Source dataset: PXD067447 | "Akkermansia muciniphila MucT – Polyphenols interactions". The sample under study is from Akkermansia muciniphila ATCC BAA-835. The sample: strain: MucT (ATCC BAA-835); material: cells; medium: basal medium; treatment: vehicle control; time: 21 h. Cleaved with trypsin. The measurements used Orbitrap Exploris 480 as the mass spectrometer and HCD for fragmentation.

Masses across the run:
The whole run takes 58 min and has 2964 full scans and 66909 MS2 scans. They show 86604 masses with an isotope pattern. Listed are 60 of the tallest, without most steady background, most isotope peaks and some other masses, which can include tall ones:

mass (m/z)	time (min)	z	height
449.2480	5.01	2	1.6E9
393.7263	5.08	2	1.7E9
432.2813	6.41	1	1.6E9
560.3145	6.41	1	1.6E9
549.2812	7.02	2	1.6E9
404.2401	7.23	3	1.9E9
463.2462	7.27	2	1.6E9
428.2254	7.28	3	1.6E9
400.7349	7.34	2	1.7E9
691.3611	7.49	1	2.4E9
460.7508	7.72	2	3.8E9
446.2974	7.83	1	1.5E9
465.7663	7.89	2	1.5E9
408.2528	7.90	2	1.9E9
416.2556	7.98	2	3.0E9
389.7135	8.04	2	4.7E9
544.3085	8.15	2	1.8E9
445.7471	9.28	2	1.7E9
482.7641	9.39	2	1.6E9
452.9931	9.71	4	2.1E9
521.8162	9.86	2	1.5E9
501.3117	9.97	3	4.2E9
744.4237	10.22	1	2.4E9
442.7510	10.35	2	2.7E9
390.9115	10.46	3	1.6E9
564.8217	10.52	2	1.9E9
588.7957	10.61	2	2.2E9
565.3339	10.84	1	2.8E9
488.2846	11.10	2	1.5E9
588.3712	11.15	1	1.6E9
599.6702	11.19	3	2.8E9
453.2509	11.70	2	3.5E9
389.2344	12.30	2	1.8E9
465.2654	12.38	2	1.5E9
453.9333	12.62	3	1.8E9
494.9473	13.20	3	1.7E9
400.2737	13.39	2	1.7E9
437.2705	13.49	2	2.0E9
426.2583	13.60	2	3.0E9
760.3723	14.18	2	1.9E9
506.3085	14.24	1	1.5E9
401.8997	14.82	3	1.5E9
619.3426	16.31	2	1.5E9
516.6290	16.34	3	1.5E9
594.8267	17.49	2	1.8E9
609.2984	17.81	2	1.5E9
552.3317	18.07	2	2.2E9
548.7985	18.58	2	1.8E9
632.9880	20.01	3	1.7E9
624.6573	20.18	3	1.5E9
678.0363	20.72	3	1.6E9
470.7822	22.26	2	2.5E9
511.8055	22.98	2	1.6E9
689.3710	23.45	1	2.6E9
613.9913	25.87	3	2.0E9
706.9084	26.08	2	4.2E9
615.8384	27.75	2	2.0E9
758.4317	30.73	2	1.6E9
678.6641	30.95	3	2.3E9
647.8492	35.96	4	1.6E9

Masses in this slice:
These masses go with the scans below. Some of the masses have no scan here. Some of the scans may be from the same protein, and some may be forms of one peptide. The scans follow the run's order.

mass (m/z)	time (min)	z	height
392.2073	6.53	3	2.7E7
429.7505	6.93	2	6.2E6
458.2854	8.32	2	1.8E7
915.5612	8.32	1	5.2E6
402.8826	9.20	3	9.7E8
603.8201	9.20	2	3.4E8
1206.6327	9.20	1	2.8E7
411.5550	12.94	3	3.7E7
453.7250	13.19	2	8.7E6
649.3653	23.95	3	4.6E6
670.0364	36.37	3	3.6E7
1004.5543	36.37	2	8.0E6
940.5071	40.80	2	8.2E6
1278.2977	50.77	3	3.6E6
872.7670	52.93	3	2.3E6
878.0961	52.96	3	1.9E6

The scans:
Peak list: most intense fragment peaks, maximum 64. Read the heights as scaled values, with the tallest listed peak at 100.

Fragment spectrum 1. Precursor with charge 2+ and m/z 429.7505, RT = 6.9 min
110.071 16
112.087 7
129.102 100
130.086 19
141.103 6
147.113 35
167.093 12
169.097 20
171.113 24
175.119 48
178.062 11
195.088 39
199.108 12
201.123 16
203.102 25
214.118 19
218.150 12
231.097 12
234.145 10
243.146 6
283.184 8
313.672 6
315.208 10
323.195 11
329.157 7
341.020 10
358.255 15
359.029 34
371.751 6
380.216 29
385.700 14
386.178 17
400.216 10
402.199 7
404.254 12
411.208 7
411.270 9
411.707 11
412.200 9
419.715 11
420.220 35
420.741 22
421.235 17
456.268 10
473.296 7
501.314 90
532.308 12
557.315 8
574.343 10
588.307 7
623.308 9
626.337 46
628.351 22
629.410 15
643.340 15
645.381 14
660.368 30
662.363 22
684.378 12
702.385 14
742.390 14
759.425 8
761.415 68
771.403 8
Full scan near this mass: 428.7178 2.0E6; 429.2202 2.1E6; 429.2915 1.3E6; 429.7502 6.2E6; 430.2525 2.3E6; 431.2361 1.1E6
Annotation: y1 175.12 | y4 473.30 | y5 574.34 | y6 645.38 | y6 2+ 323.20 | y7 759.43 | y7 2+ 380.22 | b2 214.12 | b7 684.38 | y4-NH3 456.27 | y5-NH3 557.32 | y6-NH3 628.35 | y7-NH3 742.39 | precursor-H2O 2+ 420.74 | precursor-NH3 2+ 421.24 | immonium R-NH3 112.09
Putative peptide: VNATAARR
Probability: 99%

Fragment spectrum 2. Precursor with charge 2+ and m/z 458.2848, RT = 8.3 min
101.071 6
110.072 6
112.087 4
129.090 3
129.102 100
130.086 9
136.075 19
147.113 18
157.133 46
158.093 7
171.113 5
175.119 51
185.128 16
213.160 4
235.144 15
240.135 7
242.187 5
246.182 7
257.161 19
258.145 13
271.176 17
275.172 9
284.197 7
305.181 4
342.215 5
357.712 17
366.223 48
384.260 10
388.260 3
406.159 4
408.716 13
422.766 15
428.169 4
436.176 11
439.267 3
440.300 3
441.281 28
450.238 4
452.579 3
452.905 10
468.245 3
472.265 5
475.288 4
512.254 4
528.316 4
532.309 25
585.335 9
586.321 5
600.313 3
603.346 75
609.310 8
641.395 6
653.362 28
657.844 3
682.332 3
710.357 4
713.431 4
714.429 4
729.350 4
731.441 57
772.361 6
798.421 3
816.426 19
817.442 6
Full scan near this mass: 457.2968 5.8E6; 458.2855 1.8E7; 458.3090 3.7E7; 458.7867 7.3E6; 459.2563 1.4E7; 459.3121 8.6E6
Annotation: y1 147.11 | y2 275.17 | y3 388.26 | y4 475.29 | y5 532.31 | y6 603.35 | y7 731.44 | y7 2+ 366.22 | y8 2+ 422.77 | b2 185.13 | b4 384.26 | b5 441.28 | b6 528.32 | b7 641.40 | y1-H2O 129.10 | y1-NH3 130.09 | y2-H2O 257.16 | y2-NH3 258.15 | y6-H2O 585.34 | y6-NH3 586.32 | y7-H2O 713.43 | y7-NH3 2+ 357.71 | a2 157.13 | internal LK 242.19 | immonium Q 101.07
Putative peptide: ALKAGSIQK
Probability: 99%

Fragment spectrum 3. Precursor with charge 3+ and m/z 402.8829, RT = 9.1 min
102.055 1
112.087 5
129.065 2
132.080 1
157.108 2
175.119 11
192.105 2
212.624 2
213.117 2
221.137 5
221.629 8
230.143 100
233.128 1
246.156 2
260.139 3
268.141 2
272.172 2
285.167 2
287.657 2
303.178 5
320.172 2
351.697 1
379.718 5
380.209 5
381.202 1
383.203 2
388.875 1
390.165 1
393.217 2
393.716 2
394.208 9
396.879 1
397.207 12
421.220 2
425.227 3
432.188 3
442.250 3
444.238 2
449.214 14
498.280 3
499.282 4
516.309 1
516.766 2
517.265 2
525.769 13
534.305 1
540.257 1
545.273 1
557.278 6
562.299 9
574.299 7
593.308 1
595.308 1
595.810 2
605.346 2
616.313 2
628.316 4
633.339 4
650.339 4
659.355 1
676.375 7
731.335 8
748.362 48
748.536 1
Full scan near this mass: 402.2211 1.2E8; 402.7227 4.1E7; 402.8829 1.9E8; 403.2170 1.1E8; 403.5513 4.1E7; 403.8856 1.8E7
Annotation: y1 175.12 | y3 2+ 230.14 | y4 2+ 287.66 | y6 2+ 379.72 | y7 2+ 444.24 | y8 2+ 525.77 | b2 320.17 | b3 449.21 | b4 562.30 | b5 633.34 | b6 748.36 | b8 2+ 516.77 | y1-H2O 157.11 | y3-NH3 442.25 | y3-NH3 2+ 221.63 | y4-NH3 557.28 | y5-NH3 628.32 | b3-NH3 432.19 | b4-NH3 545.27 | b5-NH3 616.31 | b6-NH3 731.34 | a3 421.22 | a4 534.31 | precursor-H2O 3+ 396.88 | precursor-NH3 3+ 397.21 | internal QR 285.17 | immonium E 102.06 | immonium R-NH3 112.09 | b8 2+ isotope 517.27
Putative peptide: RYELADQRR
Probability: 99%

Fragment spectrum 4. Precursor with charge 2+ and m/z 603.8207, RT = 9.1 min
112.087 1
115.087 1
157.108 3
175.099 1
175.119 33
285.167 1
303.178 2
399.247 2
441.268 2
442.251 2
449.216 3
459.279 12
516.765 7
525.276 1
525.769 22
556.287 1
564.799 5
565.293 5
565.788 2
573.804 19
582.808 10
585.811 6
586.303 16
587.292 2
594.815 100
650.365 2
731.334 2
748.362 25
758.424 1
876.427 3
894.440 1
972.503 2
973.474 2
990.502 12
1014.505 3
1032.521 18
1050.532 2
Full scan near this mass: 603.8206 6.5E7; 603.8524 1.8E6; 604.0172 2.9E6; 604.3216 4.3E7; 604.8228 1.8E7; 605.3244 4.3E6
The same neutral mass as scan 3, at another charge and at about the same time. The peaks in common include that scan's b3, b6, b8 2+, y1 and y8 2+.
Annotation: y1 175.12 | y3 459.28 | y6 758.42 | y8 1050.53 | y8 2+ 525.77 | b3 449.22 | b6 748.36 | b7 876.43 | b8 1032.52 | b8 2+ 516.77 | y1-H2O 157.11 | y3-H2O 441.27 | y3-NH3 442.25 | b6-NH3 731.33 | b8-H2O 1014.51 | precursor-H2O 2+ 594.82 | internal QR 285.17 | immonium R-NH3 112.09
Putative peptide: RYELADQRR
Probability: 99%

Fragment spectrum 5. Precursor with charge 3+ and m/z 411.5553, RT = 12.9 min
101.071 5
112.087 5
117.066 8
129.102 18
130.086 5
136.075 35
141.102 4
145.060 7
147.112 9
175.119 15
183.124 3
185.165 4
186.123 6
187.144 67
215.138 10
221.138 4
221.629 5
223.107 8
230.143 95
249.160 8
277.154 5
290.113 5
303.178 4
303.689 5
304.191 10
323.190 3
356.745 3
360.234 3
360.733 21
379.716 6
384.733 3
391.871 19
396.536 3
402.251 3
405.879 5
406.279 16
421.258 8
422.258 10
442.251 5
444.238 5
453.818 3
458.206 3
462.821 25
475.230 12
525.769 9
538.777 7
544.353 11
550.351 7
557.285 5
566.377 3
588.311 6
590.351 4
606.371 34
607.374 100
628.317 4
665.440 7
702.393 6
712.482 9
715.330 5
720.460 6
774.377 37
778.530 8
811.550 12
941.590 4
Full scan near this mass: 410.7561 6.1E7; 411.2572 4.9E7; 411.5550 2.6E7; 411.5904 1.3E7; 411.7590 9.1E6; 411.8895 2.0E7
Against scan 3, this peptide measures about 26.02 Da heavier. The peaks in common include scan 3's y1, y3 2+, y6 2+, y7 2+ and y8 2+. Shifted by that mass: scan 3's b3 to 475.23, b4 to 588.31, b6 to 774.38.
Annotation: y1 175.12 | y3 2+ 230.14 | y6 2+ 379.72 | y7 2+ 444.24 | y8 2+ 525.77 | b1 183.12 | b3 475.23 | b4 588.31 | b6 774.38 | y3-NH3 442.25 | y3-NH3 2+ 221.63 | y5-NH3 628.32 | b3-NH3 458.21 | precursor-NH3 3+ 405.88 | immonium Q 101.07 | immonium R-NH3 112.09 | immonium Y 136.08
Putative peptide: (+26)-RYELADQRR
Probability: 80%

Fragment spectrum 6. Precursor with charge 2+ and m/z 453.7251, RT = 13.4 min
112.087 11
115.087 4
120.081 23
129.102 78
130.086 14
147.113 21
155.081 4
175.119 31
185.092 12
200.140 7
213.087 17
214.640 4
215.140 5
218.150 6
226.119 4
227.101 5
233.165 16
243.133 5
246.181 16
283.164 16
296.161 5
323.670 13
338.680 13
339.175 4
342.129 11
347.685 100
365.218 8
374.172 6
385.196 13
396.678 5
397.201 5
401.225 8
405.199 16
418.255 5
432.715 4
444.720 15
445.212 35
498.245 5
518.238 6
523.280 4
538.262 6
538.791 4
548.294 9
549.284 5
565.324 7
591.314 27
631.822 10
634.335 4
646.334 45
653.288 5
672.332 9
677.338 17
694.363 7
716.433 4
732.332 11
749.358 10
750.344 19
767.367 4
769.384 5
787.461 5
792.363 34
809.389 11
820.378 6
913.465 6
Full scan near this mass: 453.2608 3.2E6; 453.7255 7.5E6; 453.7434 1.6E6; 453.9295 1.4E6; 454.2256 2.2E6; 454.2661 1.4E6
Annotation: y1 175.12 | y3 418.26 | y4 565.32 | y4 2+ 283.16 | y5 694.36 | y5 2+ 347.69 | y6 809.39 | y6 2+ 405.20 | b2 213.09 | b3 342.13 | b6 732.33 | y3-NH3 401.23 | y4-NH3 548.29 | y5-NH3 677.34 | y5-H2O 2+ 338.68 | y5-NH3 2+ 339.18 | y6-NH3 792.36 | a2 185.09 | precursor-H2O 2+ 444.72 | precursor-NH3 2+ 445.21 | immonium R-NH3 112.09 | immonium F 120.08
Putative peptide: PDEFSRR
Probability: 95%

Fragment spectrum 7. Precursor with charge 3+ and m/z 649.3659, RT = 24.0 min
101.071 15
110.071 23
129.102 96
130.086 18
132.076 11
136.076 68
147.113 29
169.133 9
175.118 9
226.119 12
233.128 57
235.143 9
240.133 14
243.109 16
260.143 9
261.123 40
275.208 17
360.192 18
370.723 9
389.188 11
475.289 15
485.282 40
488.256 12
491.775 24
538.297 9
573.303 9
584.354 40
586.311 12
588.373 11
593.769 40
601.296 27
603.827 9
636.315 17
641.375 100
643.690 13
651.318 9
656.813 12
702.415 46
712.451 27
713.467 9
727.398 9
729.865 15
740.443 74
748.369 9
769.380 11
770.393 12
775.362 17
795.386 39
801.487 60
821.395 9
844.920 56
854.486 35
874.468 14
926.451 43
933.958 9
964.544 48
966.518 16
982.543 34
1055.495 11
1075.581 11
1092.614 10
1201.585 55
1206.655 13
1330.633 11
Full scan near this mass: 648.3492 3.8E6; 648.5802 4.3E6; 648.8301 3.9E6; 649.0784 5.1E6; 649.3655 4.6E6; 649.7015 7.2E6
Annotation: y1 147.11 | y2 275.21 | y4 475.29 | y5 588.37 | y6 702.42 | y7 801.49 | y8 964.54 | y9 1092.61 | y10 1206.66 | y10 2+ 603.83 | b4 485.28 | b5 584.35 | b6 641.38 | b7 740.44 | b7 2+ 370.72 | b8 854.49 | b9 982.54 | b9 2+ 491.78 | b10 2+ 573.30 | y1-H2O 129.10 | y1-NH3 130.09 | y9-NH3 1075.58 | y9-NH3 2+ 538.30 | b13-H2O 2+ 727.40 | a7 712.45 | precursor-NH3 3+ 643.69 | internal NQ 243.11 | immonium Q 101.07 | immonium Y 136.08
Putative peptide: RQSIVGVNQYVNLAEKK
Probability: 99%

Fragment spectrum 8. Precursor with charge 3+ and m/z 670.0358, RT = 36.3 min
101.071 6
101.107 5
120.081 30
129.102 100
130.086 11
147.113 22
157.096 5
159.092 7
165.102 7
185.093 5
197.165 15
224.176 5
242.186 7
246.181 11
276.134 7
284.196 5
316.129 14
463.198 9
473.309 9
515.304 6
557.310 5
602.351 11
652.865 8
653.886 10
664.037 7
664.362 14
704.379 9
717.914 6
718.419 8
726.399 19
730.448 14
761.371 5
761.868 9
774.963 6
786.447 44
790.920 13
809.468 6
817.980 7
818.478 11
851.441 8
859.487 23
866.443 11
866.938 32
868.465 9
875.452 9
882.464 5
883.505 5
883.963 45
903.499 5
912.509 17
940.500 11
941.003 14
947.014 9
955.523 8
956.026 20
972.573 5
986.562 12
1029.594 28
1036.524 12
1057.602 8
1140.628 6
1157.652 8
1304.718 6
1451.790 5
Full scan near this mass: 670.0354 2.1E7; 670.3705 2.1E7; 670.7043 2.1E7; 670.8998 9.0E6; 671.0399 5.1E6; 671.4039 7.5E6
Annotation: y1 147.11 | y2 246.18 | y5 473.31 | y6 602.35 | y7 730.45 | y8 859.49 | y9 972.57 | y10 1029.59 | y10 2+ 515.30 | y11 1157.65 | y12 1304.72 | y12 2+ 652.87 | y13 1451.79 | y13 2+ 726.40 | y14 2+ 790.92 | y15 2+ 883.96 | y16 2+ 940.50 | b2 242.19 | b4 557.31 | b5 704.38 | b6 851.44 | b8 1036.52 | y1-H2O 129.10 | y1-NH3 130.09 | y11-NH3 1140.63 | y15-NH3 2+ 875.45 | b2-H2O 224.18 | a1 101.11 | precursor-H2O 3+ 664.04 | precursor-NH3 3+ 664.36 | internal FQ 276.13 | internal WE 316.13 | internal WEF 463.20 | immonium Q 101.07 | immonium F 120.08 | immonium W 159.09 | y16 2+ isotope 941.00
Putative peptide: KIWEFFQGIEKEGGIVK
Probability: 99%
Probable co-eluting peptide: GLLASIPQLSSVR (2+), giving b3 284.20 | y7 786.45 | y9 986.56 | y10 1057.60

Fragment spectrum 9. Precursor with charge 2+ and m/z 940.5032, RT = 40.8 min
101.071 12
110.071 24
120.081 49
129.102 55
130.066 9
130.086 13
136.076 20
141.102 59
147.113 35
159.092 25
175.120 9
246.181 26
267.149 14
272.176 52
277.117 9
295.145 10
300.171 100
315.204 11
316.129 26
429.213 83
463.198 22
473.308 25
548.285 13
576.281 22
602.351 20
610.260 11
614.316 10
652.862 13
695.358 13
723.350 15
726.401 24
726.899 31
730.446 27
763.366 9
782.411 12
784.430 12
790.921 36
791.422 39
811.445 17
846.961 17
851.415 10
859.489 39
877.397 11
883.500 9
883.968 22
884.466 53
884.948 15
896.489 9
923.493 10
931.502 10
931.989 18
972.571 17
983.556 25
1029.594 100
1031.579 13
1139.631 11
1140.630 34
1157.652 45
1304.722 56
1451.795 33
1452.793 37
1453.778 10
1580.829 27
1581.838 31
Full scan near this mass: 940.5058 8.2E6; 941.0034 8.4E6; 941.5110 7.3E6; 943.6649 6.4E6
Against scan 8, this peptide measures about 128.09 Da lighter. Shared peaks include scan 8's y10, y11, y12, y12 2+, y13, y13 2+, y14 2+ and y15 2+. Moved by the same mass: scan 8's b4 to 429.21 (b3 here), b5 to 576.28 (b4 here), b6 to 723.35 (b5 here).
Annotation: y1 147.11 | y2 246.18 | y5 473.31 | y6 602.35 | y7 730.45 | y8 859.49 | y9 972.57 | y10 1029.59 | y11 1157.65 | y12 1304.72 | y12 2+ 652.86 | y13 1451.80 | y13 2+ 726.40 | y14 1580.83 | y14 2+ 790.92 | y15 2+ 883.97 | b2 300.17 | b3 429.21 | b4 576.28 | b5 723.35 | b6 851.42 | y1-H2O 129.10 | y1-NH3 130.09 | y11-NH3 1140.63 | y14-NH3 2+ 782.41 | a2 272.18 | a4 548.29 | a5 695.36 | precursor-H2O 2+ 931.50 | precursor-NH3 2+ 931.99 | internal FF-CO 267.15 | internal EF 277.12 | internal FF 295.15 | internal WE 316.13 | internal WEF 463.20 | immonium Q 101.07 | immonium F 120.08 | immonium W 159.09 | y13 2+ isotope 726.90 | y14 2+ isotope 791.42 | y13 isotope 1452.79 | y14 isotope 1581.84
Putative peptide: IWEFFQGIEKEGGIVK
Probability: 99%

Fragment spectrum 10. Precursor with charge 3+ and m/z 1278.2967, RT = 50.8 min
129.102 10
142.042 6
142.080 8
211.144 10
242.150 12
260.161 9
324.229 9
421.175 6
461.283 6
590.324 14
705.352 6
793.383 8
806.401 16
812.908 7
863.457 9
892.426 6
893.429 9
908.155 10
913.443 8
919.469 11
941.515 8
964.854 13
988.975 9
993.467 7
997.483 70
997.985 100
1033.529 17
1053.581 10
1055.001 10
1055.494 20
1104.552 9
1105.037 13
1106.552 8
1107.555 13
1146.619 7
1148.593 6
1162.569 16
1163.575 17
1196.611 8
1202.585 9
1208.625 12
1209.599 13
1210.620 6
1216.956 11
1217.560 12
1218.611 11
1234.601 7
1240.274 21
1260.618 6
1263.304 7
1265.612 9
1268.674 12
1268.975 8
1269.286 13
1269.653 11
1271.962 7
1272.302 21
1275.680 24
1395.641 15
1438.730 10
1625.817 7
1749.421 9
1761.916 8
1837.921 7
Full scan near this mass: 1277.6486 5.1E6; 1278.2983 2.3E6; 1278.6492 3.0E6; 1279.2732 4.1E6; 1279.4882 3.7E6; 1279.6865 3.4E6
Annotation: y4 461.28 | y5 590.32 | y6 705.35 | y7 806.40 | y9 1033.53 | y10 1162.57 | y12 1438.73 | y13 2+ 812.91 | y16 2+ 913.44 | y18 2+ 997.48 | y19 2+ 1055.00 | b15 1625.82 | b22 2+ 1105.04 | y1-H2O 129.10 | y18-NH3 2+ 988.98 | y22-NH3 2+ 1209.60 | precursor-H2O 3+ 1272.30 | internal PLI 324.23 | y18 2+ isotope 997.99 | y19 2+ isotope 1055.49 | y10 isotope 1163.58
Putative peptide: NCPLILLGECNLDKVVDPAGGSWYLENLTDEASRK
Probability: 90%

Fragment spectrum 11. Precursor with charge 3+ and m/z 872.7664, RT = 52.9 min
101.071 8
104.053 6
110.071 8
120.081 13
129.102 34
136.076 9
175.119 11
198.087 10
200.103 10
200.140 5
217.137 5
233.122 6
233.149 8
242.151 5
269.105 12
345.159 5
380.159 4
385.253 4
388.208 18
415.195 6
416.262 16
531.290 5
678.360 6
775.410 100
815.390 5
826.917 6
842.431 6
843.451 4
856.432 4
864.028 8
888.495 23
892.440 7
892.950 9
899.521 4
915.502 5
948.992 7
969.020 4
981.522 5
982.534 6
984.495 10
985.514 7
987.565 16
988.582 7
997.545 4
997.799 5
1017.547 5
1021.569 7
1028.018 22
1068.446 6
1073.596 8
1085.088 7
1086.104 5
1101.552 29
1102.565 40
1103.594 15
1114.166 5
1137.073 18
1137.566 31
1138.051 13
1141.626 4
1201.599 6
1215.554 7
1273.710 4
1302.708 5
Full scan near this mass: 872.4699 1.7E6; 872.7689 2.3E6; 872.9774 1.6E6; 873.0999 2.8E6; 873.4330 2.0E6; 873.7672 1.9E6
Annotation: y1 175.12 | y4 416.26 | y5 531.29 | y6 678.36 | y7 775.41 | y7 2+ 388.21 | y8 888.50 | y9 987.57 | y12 1302.71 | y16 2+ 826.92 | y17 2+ 892.44 | y18 2+ 948.99 | y19 2+ 984.50 | y20 2+ 1028.02 | y21 2+ 1101.55 | y22 2+ 1137.07 | b5 415.20 | b3-H2O 198.09 | internal AQ 200.10 | internal AAV 242.15 | internal MGGV 345.16 | immonium Q 101.07 | immonium M 104.05 | immonium F 120.08 | y17 2+ isotope 892.95 | y22 2+ isotope 1137.57
Putative peptide: GSAQAFSAIMGGVDSIDVLPFDAAVR plus a sodium ion in place of a proton (+21.982 Da), site not determined
Probability: 90%

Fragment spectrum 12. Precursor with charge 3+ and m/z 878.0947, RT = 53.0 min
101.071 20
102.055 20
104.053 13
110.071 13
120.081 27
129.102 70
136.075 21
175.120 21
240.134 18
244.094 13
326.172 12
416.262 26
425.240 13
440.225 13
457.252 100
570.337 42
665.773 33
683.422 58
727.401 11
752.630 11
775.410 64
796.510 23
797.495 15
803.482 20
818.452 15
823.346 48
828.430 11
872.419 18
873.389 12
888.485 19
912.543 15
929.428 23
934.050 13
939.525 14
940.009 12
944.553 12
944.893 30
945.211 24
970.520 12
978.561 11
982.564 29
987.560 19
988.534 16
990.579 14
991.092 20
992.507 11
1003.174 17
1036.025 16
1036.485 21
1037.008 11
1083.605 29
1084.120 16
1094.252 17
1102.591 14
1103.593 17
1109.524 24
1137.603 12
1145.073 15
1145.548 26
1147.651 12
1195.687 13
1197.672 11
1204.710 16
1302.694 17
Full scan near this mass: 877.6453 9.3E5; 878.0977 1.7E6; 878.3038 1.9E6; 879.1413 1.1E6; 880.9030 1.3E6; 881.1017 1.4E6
Annotation: y1 175.12 | y4 416.26 | y7 775.41 | y8 888.49 | y9 987.56 | y10 1102.59 | y12 1302.69 | y19 2+ 992.51 | y20 2+ 1036.03 | y21 2+ 1109.52 | y22 2+ 1145.07 | y9-NH3 970.52 | y11-H2O 1197.67 | precursor-NH3 3+ 872.42 | internal DVLP 425.24 | immonium Q 101.07 | immonium M 104.05 | immonium F 120.08 | y10 isotope 1103.59
Putative peptide: GSAQAFSAIM(ox)GGVDSIDVLPFDAAVR plus a sodium ion in place of a proton (+21.982 Da), site not determined
Probability: 40%

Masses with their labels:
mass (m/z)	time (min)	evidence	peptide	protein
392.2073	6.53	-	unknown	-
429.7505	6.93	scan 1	VNATAARR	Methylmalonyl-CoA mutase (B2UNS9)
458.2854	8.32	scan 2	ALKAGSIQK	Methylmalonyl-CoA mutase (B2UNS9)
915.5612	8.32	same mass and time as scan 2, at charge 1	ALKAGSIQK	Methylmalonyl-CoA mutase (B2UNS9)
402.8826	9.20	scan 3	RYELADQRR	Methylmalonyl-CoA mutase (B2UNS9)
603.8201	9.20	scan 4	RYELADQRR	Methylmalonyl-CoA mutase (B2UNS9)
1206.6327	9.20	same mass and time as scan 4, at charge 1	RYELADQRR	Methylmalonyl-CoA mutase (B2UNS9)
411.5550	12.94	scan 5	(+26)-RYELADQRR (uncertain)	Methylmalonyl-CoA mutase (B2UNS9), if the peptide is right
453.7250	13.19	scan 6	PDEFSRR	Methylmalonyl-CoA mutase (B2UNS9)
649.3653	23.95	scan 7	RQSIVGVNQYVNLAEKK	Methylmalonyl-CoA mutase (B2UNS9)
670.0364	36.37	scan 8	KIWEFFQGIEKEGGIVK	Methylmalonyl-CoA mutase (B2UNS9)
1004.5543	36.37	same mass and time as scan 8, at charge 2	KIWEFFQGIEKEGGIVK	Methylmalonyl-CoA mutase (B2UNS9)
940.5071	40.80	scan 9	IWEFFQGIEKEGGIVK	Methylmalonyl-CoA mutase (B2UNS9)
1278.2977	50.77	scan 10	NCPLILLGECNLDKVVDPAGGSWYLENLTDEASRK	Methylmalonyl-CoA mutase (B2UNS9)
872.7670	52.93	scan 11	GSAQAFSAIMGGVDSIDVLPFDAAVR with a sodium ion in place of a proton (+21.982 Da); the site is not settled	Methylmalonyl-CoA mutase (B2UNS9)
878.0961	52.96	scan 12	GSAQAFSAIM(ox)GGVDSIDVLPFDAAVR and a sodium ion in place of a proton (+21.982 Da), position not fixed by the fragments (only a guess)	Methylmalonyl-CoA mutase (B2UNS9), if the peptide is right

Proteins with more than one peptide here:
- Scans 1, 2, 3, 4, 6, 7, 8, 9, 10 and 11: 9 peptides of Methylmalonyl-CoA mutase (Amuc_1984, B2UNS9). These scans cover residues 334-359, 361-367, 371-430 and 432-463 of its 684 residues. Scans 5 and 12 may belong here too.